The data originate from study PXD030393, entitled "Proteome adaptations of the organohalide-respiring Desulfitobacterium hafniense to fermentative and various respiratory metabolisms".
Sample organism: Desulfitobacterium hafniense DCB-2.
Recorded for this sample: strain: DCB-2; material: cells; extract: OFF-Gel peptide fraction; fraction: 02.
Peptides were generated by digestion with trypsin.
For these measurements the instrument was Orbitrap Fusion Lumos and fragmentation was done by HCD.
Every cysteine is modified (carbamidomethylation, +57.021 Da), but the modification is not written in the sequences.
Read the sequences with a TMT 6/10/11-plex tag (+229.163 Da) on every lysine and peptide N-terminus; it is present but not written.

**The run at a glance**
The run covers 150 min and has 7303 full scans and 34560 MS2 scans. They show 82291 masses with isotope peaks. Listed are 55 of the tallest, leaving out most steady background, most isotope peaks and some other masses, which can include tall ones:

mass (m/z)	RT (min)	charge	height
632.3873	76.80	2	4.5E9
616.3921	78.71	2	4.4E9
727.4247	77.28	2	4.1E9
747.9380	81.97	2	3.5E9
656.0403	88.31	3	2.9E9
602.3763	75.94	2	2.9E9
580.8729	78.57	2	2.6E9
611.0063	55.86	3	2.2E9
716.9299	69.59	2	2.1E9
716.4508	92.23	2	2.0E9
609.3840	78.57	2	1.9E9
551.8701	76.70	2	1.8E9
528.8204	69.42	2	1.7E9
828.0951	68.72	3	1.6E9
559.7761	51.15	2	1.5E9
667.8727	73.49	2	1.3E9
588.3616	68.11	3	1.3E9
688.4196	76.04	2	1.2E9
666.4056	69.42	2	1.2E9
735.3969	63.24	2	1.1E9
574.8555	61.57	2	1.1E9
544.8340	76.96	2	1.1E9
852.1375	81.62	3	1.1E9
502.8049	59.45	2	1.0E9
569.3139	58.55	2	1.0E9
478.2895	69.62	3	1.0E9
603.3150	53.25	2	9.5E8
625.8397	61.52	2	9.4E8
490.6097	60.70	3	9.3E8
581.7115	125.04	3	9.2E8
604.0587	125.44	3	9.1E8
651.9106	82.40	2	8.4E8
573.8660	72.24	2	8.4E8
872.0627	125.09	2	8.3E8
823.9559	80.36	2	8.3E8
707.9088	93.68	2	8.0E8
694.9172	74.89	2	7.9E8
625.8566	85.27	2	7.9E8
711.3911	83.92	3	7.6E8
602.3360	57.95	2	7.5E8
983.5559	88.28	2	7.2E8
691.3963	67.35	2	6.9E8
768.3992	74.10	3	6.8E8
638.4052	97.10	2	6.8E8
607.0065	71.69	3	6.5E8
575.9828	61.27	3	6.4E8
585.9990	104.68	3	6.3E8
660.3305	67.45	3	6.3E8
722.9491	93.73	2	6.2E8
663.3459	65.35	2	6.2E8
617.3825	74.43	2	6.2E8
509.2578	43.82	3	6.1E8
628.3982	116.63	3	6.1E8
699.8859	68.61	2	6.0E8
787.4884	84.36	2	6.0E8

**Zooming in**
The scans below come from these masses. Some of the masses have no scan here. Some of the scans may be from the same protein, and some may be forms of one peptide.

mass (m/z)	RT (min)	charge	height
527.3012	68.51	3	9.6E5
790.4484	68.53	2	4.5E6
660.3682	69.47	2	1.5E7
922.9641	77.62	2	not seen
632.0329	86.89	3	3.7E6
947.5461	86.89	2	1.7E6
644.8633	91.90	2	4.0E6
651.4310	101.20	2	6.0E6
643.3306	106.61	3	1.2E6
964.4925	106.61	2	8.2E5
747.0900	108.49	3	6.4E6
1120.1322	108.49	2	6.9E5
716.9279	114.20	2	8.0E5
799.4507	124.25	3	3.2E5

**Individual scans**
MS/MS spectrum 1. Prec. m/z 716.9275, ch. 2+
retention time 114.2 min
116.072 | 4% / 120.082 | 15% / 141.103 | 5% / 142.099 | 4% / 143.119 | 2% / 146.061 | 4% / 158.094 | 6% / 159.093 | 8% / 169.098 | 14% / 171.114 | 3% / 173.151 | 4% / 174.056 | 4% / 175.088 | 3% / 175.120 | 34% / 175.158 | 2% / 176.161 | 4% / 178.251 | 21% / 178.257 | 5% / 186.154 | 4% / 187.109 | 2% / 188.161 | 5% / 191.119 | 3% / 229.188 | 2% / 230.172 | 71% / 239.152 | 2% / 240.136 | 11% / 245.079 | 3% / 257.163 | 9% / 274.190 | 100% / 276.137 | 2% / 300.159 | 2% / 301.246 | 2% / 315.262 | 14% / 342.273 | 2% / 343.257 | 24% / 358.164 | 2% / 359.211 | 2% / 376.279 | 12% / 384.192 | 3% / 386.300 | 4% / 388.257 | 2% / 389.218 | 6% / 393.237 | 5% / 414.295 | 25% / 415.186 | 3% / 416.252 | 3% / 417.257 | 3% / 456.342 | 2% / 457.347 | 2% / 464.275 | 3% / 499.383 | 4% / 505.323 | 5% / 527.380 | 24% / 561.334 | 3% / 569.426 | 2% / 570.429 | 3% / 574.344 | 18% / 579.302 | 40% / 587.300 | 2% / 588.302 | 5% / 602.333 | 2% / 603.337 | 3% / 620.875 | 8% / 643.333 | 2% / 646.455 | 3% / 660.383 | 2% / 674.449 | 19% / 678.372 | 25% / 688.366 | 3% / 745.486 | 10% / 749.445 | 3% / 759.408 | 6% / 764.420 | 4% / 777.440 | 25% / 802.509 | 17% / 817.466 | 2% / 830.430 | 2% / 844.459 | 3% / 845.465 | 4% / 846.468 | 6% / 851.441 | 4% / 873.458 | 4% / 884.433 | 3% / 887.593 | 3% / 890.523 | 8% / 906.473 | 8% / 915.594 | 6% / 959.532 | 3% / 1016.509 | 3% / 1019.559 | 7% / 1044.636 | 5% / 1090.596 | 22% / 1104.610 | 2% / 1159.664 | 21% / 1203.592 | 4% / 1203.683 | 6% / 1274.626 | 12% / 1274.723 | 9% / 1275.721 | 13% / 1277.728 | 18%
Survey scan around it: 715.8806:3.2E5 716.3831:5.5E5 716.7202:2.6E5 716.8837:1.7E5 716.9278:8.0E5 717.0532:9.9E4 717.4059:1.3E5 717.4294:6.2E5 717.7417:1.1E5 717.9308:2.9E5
Fragment matches: 175.120 = y1 +R, 274.190 = y2 +V, 389.218 = y3 +D, 688.366 = y6 +GLE, 759.408 = y7 +A, 906.473 = y8 +F, 1019.559 = y9 +L, 1090.596 = y10 +A, 343.257 = b1 +I, 414.295 = b2 +A, 527.380 = b3 +L, 674.449 = b4 +F, 745.486 = b5 +A, 802.509 = b6 +G, 915.594 = b7 +L, 1044.636 = b8 +E, 1159.664 = b9 +D, 158.094 = y1-NH3, 257.163 = y2-NH3, 315.262 = a1, 386.300 = a2, 499.383 = a3, 646.455 = a4, 887.593 = a7, 143.119 = internal-GL-CO, 171.114 = internal-GL, 245.079 = internal-ED, 276.137 = internal-FAG, 300.159 = internal-GLE, 358.164 = internal-LED, 415.186 = internal-GLED, 120.082 = F immonium, 230.172 = tag ion
Interpretation: IALFAGLEDVR (almost certain, 99%)

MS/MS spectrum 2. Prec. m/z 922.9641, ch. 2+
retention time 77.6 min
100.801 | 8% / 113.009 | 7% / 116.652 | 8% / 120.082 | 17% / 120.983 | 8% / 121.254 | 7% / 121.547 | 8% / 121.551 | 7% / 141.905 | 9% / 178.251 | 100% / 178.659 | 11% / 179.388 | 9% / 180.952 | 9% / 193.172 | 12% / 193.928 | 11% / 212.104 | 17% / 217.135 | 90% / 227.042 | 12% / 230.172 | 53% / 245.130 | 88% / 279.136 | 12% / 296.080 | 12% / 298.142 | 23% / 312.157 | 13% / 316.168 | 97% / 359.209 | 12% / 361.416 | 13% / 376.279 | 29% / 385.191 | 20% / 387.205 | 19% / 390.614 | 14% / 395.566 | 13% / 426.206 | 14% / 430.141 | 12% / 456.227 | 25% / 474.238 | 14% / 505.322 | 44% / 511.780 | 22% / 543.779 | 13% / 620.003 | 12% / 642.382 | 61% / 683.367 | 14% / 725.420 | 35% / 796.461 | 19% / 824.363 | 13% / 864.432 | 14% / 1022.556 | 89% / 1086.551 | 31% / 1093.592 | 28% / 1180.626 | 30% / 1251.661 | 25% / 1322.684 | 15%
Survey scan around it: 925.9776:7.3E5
Fragment matches: no ion series assigned
Interpretation: none found

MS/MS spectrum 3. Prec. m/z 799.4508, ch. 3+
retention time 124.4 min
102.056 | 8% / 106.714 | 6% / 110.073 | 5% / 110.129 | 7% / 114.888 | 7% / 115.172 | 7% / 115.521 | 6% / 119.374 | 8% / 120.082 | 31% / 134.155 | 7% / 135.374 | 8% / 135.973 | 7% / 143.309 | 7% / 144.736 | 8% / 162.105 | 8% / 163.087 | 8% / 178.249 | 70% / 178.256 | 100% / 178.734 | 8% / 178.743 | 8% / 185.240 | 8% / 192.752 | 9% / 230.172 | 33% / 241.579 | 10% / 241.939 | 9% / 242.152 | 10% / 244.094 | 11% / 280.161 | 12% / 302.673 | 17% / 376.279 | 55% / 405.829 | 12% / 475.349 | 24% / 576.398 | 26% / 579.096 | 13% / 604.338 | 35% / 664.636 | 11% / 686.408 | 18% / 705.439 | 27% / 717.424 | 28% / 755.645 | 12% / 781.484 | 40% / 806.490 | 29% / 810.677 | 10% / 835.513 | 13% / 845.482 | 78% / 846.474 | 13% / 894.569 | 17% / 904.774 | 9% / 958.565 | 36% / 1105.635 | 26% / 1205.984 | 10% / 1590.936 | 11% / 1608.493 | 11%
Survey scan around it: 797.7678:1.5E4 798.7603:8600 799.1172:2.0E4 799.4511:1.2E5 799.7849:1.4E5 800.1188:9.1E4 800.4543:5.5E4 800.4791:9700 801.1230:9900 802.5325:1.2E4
Fragment matches: 376.279 = y1 +K, 475.349 = y2 +V, 576.398 = y3 +T, 705.439 = y4 +E, 806.490 = y5 +T, 604.338 = b3 +M[Oxidation]NI, 717.424 = b4 +L, 845.482 = b5 +Q, 958.565 = b6 +L, 1105.635 = b7 +F, 781.484 = b5-CH4SO, 894.569 = b6-CH4SO, 102.056 = E immonium, 120.082 = F immonium, 230.172 = tag ion
Interpretation: M[Oxidation]NILQLFLENETETVK (almost certain, 99%)

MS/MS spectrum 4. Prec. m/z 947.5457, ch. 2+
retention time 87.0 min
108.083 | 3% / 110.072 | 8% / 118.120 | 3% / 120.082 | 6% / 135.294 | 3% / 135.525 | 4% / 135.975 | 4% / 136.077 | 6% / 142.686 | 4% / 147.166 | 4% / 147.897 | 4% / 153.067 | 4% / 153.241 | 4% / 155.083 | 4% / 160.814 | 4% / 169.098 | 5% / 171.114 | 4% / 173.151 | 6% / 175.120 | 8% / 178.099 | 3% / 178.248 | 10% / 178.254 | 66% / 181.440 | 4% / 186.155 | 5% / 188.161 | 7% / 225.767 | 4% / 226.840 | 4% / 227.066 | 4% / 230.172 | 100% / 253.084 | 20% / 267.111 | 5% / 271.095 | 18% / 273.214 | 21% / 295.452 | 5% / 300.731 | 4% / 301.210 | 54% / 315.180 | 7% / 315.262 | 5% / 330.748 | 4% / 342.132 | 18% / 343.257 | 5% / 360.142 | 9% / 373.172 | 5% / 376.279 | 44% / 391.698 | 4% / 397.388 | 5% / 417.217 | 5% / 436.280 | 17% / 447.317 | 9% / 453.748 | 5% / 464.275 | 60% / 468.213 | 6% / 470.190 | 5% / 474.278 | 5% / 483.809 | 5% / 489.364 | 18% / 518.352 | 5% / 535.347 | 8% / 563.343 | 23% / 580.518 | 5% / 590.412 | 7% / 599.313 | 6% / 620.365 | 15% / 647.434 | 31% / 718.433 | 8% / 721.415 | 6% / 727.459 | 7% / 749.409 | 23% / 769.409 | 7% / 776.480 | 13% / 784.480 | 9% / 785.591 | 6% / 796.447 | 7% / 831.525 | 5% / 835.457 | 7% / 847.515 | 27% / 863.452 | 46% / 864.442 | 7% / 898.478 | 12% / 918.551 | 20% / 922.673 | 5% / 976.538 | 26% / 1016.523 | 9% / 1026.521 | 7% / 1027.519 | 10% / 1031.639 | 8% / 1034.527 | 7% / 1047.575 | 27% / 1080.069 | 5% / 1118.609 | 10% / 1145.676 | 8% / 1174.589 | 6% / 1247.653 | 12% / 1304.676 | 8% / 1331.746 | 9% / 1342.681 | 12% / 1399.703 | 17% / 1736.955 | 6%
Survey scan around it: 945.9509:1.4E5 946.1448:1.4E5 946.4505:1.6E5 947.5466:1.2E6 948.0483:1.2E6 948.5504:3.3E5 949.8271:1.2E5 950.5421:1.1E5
Fragment matches: 376.279 = y1 +K, 489.364 = y2 +L, 590.412 = y3 +T, 647.434 = y4 +G, 776.480 = y5 +E, 847.515 = y6 +A, 918.551 = y7 +A, 1031.639 = y8 +L, 1145.676 = y9 +N, 1331.746 = y11 +GE, 301.210 = b1 +A, 464.275 = b2 +Y, 563.343 = b3 +V, 620.365 = b4 +G, 749.409 = b5 +E, 863.452 = b6 +N, 976.538 = b7 +L, 1047.575 = b8 +A, 1118.609 = b9 +A, 1247.653 = b10 +E, 1304.676 = b11 +G, 273.214 = a1, 436.280 = a2, 535.347 = a3, 721.415 = a5, 835.457 = a6, 136.077 = Y immonium, 230.172 = tag ion
Interpretation: AYVGENLAAEGTLK (almost certain, 99%)

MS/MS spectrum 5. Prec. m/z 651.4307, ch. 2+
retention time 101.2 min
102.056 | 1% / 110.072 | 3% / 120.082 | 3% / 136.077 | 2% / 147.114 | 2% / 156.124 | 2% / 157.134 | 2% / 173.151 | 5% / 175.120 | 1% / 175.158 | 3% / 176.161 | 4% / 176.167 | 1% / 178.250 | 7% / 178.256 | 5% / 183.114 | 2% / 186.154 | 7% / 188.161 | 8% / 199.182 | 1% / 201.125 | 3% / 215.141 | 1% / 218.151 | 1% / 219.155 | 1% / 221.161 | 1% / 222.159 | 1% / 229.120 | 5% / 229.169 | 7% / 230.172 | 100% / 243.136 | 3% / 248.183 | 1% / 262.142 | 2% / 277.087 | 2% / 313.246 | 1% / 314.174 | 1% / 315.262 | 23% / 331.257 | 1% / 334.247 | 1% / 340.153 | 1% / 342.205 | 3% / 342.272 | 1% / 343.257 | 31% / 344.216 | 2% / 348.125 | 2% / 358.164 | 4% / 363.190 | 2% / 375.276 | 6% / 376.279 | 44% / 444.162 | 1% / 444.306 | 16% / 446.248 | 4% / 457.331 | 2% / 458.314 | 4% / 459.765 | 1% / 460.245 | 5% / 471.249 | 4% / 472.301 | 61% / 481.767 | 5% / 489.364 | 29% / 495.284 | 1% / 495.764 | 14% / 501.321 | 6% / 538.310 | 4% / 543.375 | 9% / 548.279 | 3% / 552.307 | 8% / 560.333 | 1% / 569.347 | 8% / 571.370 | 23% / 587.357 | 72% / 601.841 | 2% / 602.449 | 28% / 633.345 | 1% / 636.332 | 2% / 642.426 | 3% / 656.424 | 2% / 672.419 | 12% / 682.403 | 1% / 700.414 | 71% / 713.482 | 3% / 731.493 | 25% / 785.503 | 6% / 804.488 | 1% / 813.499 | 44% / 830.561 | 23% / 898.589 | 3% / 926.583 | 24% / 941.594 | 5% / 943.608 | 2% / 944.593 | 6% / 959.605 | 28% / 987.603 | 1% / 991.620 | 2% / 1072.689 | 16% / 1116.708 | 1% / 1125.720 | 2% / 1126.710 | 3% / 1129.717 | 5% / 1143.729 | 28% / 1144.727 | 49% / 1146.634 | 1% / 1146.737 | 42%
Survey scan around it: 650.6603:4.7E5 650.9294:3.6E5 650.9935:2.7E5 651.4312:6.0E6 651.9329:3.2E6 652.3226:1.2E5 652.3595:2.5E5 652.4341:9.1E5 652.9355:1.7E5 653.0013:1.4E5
Fragment matches: 376.279 = y1 +K, 489.364 = y2 +L, 602.449 = y3 +L, 731.493 = y4 +E, 830.561 = y5 +V, 959.605 = y6 +E, 343.257 = b1 +L, 472.301 = b2 +E, 571.370 = b3 +V, 700.414 = b4 +E, 813.499 = b5 +L, 926.583 = b6 +L, 713.482 = y4-H2O, 941.594 = y6-H2O, 682.403 = b4-H2O, 315.262 = a1, 444.306 = a2, 543.375 = a3, 672.419 = a4, 785.503 = a5, 898.589 = a6, 642.426 = precursor-H2O 2+, 201.125 = internal-EV-CO, 215.141 = internal-EL-CO, 229.120 = internal-EV, 243.136 = internal-EL, 340.153 = internal-EVE-H2O, 342.205 = internal-VEL, 358.164 = internal-EVE, 471.249 = internal-EVEL, 102.056 = E immonium, 230.172 = tag ion
Interpretation: LEVELLK (almost certain, 99%)

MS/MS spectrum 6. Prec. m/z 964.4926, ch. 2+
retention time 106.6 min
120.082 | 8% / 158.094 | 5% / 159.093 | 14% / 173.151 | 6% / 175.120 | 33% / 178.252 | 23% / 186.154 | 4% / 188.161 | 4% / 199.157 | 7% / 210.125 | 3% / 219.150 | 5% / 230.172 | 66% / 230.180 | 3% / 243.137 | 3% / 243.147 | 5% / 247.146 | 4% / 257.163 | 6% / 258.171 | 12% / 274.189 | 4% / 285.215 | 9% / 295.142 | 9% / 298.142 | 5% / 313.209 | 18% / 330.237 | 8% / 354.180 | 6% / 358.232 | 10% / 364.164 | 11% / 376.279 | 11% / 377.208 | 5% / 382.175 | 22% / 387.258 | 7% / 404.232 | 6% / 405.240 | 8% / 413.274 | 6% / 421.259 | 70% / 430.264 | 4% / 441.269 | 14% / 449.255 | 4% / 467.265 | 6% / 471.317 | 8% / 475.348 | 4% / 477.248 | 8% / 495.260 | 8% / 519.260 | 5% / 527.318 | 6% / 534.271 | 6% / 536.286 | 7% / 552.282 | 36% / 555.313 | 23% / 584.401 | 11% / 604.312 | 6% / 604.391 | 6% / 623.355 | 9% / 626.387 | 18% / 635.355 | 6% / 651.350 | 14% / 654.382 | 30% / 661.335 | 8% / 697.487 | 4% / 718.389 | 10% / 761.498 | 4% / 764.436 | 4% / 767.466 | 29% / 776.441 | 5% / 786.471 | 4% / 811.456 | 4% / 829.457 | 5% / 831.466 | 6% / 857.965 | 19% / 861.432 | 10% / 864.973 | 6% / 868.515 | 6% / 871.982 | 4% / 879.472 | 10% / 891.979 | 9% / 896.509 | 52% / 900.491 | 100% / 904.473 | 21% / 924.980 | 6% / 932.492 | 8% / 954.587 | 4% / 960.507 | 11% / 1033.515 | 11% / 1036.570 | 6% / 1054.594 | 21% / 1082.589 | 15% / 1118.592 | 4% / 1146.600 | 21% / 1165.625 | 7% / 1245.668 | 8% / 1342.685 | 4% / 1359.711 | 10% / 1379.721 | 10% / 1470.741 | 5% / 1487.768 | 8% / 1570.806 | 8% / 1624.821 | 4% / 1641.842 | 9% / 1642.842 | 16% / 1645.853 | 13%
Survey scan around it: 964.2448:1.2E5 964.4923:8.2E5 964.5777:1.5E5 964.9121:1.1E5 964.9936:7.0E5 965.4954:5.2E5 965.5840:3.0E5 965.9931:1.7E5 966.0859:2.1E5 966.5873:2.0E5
Fragment matches: 175.120 = y1 +R, 274.189 = y2 +V, 421.259 = y3 +F, 536.286 = y4 +D, 635.355 = y5 +V, 377.208 = b1 +M[Oxidation], 831.466 = b5, 960.507 = b6 +E, 1146.600 = b7 +W, 158.094 = y1-NH3, 257.163 = y2-NH3, 404.232 = y3-NH3, 519.260 = y4-NH3, 718.389 = y6-CH4SO, 904.473 = y7-CH4SO, 1033.515 = y8-CH4SO, 1245.668 = y10-CH4SO, 1359.711 = y11-CH4SO, 1487.768 = y12-CH4SO, 441.269 = b2-CH4SO, 555.313 = b3-CH4SO, 654.382 = b4-CH4SO, 767.466 = b5-CH4SO, 896.509 = b6-CH4SO, 1082.589 = b7-CH4SO, 1118.592 = a7, 932.492 = precursor-CH4SO 2+, 120.082 = F immonium, 159.093 = W immonium, 230.172 = tag ion
Interpretation: M[Oxidation]QNVLEWM[Oxidation]VDFVR (almost certain, 99%)

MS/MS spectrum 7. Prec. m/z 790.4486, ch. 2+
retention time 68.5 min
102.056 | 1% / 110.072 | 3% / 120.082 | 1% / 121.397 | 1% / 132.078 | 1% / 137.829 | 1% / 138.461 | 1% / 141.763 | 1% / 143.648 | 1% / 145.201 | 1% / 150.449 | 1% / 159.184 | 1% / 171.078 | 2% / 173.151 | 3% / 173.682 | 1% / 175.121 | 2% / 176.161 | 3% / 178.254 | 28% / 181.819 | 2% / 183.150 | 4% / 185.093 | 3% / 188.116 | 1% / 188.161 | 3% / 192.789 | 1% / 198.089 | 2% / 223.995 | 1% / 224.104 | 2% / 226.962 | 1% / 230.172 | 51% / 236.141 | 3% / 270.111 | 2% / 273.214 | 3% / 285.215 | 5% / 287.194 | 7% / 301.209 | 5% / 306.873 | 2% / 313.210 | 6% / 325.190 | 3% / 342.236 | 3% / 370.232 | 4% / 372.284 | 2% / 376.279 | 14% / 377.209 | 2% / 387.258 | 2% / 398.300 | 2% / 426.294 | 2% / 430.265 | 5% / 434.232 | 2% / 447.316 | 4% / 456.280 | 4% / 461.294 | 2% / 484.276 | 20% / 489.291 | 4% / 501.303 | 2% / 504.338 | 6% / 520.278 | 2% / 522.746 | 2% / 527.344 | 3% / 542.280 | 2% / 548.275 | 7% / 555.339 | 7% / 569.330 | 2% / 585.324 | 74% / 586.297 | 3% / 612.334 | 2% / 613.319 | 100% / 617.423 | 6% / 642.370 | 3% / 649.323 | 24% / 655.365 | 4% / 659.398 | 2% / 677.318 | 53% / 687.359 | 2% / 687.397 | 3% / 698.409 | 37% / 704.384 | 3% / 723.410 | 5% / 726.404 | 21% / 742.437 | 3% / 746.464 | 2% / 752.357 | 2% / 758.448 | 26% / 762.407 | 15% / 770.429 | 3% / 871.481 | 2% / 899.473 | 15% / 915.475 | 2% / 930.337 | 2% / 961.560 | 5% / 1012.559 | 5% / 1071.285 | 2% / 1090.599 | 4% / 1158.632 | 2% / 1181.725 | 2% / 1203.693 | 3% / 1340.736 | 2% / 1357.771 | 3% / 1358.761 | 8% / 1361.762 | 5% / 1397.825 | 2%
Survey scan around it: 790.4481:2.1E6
Fragment matches: 376.279 = y1 +K, 504.338 = y2 +Q, 617.423 = y3 +I, 746.464 = y4 +E, 961.560 = y6 +SQ, 1090.599 = y7 +E, 1203.693 = y8 +L, 377.209 = b1 +M[Oxidation], 426.294 = b2-CH4SO, 555.339 = b3-CH4SO, 642.370 = b4-CH4SO, 770.429 = b5-CH4SO, 899.473 = b6-CH4SO, 1012.559 = b7-CH4SO, 758.448 = precursor-CH4SO 2+, 102.056 = E immonium, 230.172 = tag ion
Interpretation: M[Oxidation]LESQEIQK (highly likely, 85%)

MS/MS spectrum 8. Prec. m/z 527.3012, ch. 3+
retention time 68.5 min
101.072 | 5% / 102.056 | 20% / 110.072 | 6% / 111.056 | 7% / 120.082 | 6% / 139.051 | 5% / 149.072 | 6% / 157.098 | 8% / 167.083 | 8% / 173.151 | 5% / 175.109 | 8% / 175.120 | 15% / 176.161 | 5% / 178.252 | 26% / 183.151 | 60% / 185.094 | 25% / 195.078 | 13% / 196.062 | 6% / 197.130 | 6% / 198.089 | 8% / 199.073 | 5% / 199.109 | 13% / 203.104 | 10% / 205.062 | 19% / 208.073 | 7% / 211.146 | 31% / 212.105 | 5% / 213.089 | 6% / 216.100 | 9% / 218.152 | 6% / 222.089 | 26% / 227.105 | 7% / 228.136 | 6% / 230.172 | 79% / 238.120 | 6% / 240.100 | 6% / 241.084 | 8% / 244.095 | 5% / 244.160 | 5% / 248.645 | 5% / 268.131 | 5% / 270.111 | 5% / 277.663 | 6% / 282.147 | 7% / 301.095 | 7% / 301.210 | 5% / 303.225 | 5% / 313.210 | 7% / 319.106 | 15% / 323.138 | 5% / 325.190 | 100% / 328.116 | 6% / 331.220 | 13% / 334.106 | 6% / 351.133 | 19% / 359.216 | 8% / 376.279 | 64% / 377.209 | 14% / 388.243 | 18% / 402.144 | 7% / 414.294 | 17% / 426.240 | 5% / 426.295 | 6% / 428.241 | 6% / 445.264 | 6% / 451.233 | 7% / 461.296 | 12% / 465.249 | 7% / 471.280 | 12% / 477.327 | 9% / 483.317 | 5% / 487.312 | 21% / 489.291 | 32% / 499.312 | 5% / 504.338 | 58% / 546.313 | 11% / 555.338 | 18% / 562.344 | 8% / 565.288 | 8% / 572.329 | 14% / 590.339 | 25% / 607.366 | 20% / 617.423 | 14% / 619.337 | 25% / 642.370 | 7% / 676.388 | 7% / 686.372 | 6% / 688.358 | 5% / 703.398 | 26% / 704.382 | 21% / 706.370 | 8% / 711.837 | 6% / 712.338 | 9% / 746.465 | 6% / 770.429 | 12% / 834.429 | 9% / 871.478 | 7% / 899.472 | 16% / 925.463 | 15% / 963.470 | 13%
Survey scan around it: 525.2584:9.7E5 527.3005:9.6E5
The same neutral mass as scan 7, in a different charge state and at about the same time. Shared peaks include scan 7's b1, y1, y2, y3 and y4.
Fragment matches: 376.279 = y1 +K, 504.338 = y2 +Q, 617.423 = y3 +I, 746.465 = y4 +E, 377.209 = b1 +M[Oxidation], 619.337 = b3 +LE, 706.370 = b4 +S, 834.429 = b5 +Q, 963.470 = b6 +E, 487.312 = y2-NH3, 244.160 = y2-NH3 2+, 426.295 = b2-CH4SO, 555.338 = b3-CH4SO, 642.370 = b4-CH4SO, 688.358 = b4-H2O, 770.429 = b5-CH4SO, 899.472 = b6-CH4SO, 101.072 = Q immonium, 102.056 = E immonium, 230.172 = tag ion
Interpretation: M[Oxidation]LESQEIQK (highly likely, 95%)

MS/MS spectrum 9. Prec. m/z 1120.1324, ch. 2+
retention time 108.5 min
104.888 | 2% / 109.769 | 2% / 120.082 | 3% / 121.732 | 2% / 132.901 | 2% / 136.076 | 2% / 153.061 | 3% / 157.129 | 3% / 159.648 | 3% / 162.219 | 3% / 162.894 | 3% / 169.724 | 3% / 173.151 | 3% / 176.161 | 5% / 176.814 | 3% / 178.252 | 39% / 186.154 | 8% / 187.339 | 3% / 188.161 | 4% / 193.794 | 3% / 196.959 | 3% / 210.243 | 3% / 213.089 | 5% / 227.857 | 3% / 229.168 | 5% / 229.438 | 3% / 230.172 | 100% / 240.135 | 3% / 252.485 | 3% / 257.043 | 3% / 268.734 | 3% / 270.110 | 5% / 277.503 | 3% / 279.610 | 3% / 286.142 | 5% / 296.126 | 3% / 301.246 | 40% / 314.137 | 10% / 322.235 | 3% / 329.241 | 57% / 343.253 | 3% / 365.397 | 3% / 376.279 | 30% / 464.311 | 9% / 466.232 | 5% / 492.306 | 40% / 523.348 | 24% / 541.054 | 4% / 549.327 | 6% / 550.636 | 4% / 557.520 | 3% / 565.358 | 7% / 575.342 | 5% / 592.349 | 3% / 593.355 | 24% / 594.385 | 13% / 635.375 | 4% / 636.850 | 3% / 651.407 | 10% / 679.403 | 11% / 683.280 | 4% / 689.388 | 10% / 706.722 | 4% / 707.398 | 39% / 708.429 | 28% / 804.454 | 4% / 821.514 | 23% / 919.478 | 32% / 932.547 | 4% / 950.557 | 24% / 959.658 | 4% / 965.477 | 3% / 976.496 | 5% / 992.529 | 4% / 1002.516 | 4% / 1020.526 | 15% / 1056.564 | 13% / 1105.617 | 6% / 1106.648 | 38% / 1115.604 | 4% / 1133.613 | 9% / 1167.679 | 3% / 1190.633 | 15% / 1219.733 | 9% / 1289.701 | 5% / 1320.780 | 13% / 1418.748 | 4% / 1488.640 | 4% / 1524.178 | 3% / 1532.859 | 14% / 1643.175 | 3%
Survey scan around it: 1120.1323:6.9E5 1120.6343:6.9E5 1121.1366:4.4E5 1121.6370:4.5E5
Fragment matches: 376.279 = y1 +K, 523.348 = y2 +F, 594.385 = y3 +A, 651.407 = y4 +G, 708.429 = y5 +G, 821.514 = y6 +L, 950.557 = y7 +E, 1106.648 = y9 +GV, 1219.733 = y10 +I, 1320.780 = y11 +T, 1532.859 = y13 +PD, 329.241 = b1 +V, 492.306 = b2 +Y, 593.355 = b3 +T, 707.398 = b4 +N, 804.454 = b5 +P, 919.478 = b6 +D, 1020.526 = b7 +T, 1133.613 = b8 +I, 1190.633 = b9 +G, 1289.701 = b10 +V, 1418.748 = b11 +E, 932.547 = y7-H2O, 575.342 = b3-H2O, 689.388 = b4-H2O, 1002.516 = b7-H2O, 1115.604 = b8-H2O, 301.246 = a1, 464.311 = a2, 565.358 = a3, 679.403 = a4, 992.529 = a7, 1105.617 = a8, 213.089 = internal-PD, 286.142 = internal-GVE, 296.126 = internal-PDT-H2O, 314.137 = internal-PDT, 120.082 = F immonium, 136.076 = Y immonium, 230.172 = tag ion
Interpretation: VYTNPDTIGVELGGAFK (almost certain, 99%)

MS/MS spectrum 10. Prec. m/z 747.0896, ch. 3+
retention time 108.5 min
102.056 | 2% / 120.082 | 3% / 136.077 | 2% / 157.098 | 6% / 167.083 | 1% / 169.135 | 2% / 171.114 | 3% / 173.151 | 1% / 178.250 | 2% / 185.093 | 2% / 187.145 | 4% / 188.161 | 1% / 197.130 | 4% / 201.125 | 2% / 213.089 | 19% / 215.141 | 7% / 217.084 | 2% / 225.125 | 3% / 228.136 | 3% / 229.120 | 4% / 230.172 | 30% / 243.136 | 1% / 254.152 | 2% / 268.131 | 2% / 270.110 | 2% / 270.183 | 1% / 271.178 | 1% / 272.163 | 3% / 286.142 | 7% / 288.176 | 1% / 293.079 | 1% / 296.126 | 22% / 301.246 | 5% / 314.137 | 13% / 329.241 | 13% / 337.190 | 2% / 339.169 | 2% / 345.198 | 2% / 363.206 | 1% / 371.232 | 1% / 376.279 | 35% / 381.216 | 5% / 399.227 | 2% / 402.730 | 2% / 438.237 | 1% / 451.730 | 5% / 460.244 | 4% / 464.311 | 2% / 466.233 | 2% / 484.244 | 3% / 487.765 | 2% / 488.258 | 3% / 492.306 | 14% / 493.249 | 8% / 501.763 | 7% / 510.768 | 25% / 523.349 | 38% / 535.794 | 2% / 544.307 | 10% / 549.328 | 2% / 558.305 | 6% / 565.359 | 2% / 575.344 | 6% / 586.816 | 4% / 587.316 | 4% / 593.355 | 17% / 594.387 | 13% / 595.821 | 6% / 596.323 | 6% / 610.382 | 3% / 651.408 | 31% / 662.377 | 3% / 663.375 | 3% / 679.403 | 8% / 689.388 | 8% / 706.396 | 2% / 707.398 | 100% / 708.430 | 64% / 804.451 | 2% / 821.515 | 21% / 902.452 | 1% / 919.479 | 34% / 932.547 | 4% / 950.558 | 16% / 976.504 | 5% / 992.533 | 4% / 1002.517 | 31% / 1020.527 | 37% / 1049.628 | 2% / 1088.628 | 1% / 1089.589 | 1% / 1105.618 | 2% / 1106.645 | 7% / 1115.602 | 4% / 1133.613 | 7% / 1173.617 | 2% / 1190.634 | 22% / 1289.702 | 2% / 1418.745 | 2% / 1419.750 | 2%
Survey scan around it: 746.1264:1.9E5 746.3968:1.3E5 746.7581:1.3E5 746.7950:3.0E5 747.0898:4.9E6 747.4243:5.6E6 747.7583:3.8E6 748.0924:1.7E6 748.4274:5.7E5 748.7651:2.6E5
The same neutral mass as scan 9, in a different charge state and at about the same time. The peaks in common include scan 9's y1, y2, y3, y4, y5, y6, y7 and y9.
Fragment matches: 376.279 = y1 +K, 523.349 = y2 +F, 594.387 = y3 +A, 651.408 = y4 +G, 708.430 = y5 +G, 821.515 = y6 +L, 950.558 = y7 +E, 1049.628 = y8 +V, 1106.645 = y9 +G, 329.241 = b1 +V, 492.306 = b2 +Y, 593.355 = b3 +T, 707.398 = b4 +N, 804.451 = b5 +P, 919.479 = b6 +D, 1020.527 = b7 +T, 1133.613 = b8 +I, 1190.634 = b9 +G, 1289.702 = b10 +V, 1418.745 = b11 +E, 932.547 = y7-H2O, 575.344 = b3-H2O, 689.388 = b4-H2O, 902.452 = b6-NH3, 1002.517 = b7-H2O, 1115.602 = b8-H2O, 1173.617 = b9-NH3, 301.246 = a1, 464.311 = a2, 565.359 = a3, 679.403 = a4, 992.533 = a7, 1105.618 = a8, 157.098 = internal-GV, 171.114 = internal-IG, 185.093 = internal-PD-CO, 187.145 = internal-TI-CO, 197.130 = internal-TI-H2O, 201.125 = internal-VE-CO, 213.089 = internal-PD, 215.141 = internal-TI, 217.084 = internal-DT, 225.125 = internal-EL-H2O, 228.136 = internal-LGG, 229.120 = internal-VE, 243.136 = internal-EL, 254.152 = internal-TIG-H2O, 268.131 = internal-GVE-H2O, 270.183 = internal-IGV, 272.163 = internal-TIG, 286.142 = internal-GVE, 296.126 = internal-PDT-H2O, 314.137 = internal-PDT, 371.232 = internal-TIGV, 399.227 = internal-IGVE, 484.244 = internal-PDTIG, 102.056 = E immonium, 120.082 = F immonium, 136.077 = Y immonium, 230.172 = tag ion, 1419.750 = b11 isotope
Interpretation: VYTNPDTIGVELGGAFK (almost certain, 99%)

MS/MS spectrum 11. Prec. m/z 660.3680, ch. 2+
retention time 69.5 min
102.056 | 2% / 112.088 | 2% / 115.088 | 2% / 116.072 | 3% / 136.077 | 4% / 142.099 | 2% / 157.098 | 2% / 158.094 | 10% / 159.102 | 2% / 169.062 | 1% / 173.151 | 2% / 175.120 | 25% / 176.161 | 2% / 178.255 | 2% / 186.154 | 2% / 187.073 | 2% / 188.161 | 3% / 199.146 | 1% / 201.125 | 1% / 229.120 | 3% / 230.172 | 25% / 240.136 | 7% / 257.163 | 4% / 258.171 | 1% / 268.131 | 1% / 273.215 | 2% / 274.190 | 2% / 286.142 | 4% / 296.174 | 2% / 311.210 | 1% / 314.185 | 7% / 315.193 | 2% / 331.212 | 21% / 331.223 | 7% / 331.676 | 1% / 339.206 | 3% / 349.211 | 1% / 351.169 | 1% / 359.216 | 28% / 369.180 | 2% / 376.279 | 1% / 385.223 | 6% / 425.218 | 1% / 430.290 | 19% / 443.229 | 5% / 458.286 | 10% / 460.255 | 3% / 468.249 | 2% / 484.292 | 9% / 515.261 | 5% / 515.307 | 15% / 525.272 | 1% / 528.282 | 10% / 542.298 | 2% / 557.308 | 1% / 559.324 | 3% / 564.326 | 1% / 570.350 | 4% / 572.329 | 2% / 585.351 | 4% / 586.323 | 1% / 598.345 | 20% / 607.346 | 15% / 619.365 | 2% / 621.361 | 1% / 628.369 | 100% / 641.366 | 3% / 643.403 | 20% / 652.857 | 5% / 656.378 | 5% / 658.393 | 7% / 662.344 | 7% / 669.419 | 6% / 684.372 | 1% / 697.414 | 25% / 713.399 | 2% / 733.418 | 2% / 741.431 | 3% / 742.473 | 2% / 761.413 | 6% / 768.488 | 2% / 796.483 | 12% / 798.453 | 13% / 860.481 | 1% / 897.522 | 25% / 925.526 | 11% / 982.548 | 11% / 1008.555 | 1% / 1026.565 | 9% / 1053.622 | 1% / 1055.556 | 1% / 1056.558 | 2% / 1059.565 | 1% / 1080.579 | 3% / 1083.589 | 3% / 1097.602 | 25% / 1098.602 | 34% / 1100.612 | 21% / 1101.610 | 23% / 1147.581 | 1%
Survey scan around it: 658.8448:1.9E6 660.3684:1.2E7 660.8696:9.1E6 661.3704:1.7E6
Fragment matches: 175.120 = y1 +R, 274.190 = y2 +V, 331.212 = y3 +G, 460.255 = y4 +E, 559.324 = y5 +V, 658.393 = y6 +V, 359.216 = b1 +E, 458.286 = b2 +V, 515.307 = b3 +G, 662.344 = b4 +M[Oxidation], 761.413 = b5 +V, 860.481 = b6 +V, 158.094 = y1-NH3, 257.163 = y2-NH3, 314.185 = y3-NH3, 443.229 = y4-NH3, 542.298 = y5-NH3, 641.366 = y6-NH3, 741.431 = y7-CH4SO, 798.453 = y8-CH4SO, 897.522 = y9-CH4SO, 598.345 = b4-CH4SO, 697.414 = b5-CH4SO, 796.483 = b6-CH4SO, 925.526 = b7-CH4SO, 982.548 = b8-CH4SO, 331.223 = a1, 430.290 = a2, 733.418 = a5, 628.369 = precursor-CH4SO 2+, 268.131 = internal-VEG-H2O, 286.142 = internal-VEG, 102.056 = E immonium, 112.088 = R-NH3 immonium, 230.172 = tag ion
Interpretation: EVGM[Oxidation]VVEGVR (almost certain, 99%)

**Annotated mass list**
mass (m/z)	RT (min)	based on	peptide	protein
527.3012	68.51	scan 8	M[Oxidation]LESQEIQK	fabZ
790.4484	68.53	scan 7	M[Oxidation]LESQEIQK	fabZ
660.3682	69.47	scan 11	EVGM[Oxidation]VVEGVR	gpsA
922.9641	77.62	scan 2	unknown	-
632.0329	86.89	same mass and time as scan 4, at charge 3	AYVGENLAAEGTLK	fabZ
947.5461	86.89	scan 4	AYVGENLAAEGTLK	fabZ
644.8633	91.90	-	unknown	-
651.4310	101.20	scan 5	LEVELLK	fabZ
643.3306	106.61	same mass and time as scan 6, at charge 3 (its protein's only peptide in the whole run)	M[Oxidation]QNVLEWM[Oxidation]VDFVR	atpB (rests on one peptide)
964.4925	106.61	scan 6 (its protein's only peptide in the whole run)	M[Oxidation]QNVLEWM[Oxidation]VDFVR	atpB (rests on one peptide)
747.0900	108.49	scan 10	VYTNPDTIGVELGGAFK	gpsA
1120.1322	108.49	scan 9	VYTNPDTIGVELGGAFK	gpsA
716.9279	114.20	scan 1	IALFAGLEDVR	fabZ
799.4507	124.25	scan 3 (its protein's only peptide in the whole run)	M[Oxidation]NILQLFLENETETVK	Putative transcriptional regulator (B8FVA9) (rests on one peptide)

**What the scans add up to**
- Scans 1, 4, 5, 7 and 8: 4 peptides of 3-hydroxyacyl-[acyl-carrier-protein] dehydratase FabZ (fabZ, B8FZ01). These scans cover residues 1-9, 82-92, 105-111 and 123-136 of its 145 residues.
- Scans 9, 10 and 11: 2 peptides of Glycerol-3-phosphate dehydrogenase [NAD(P)+] (gpsA, Q24VA4). These scans cover residues 172-188 and 272-281 of its 352 residues.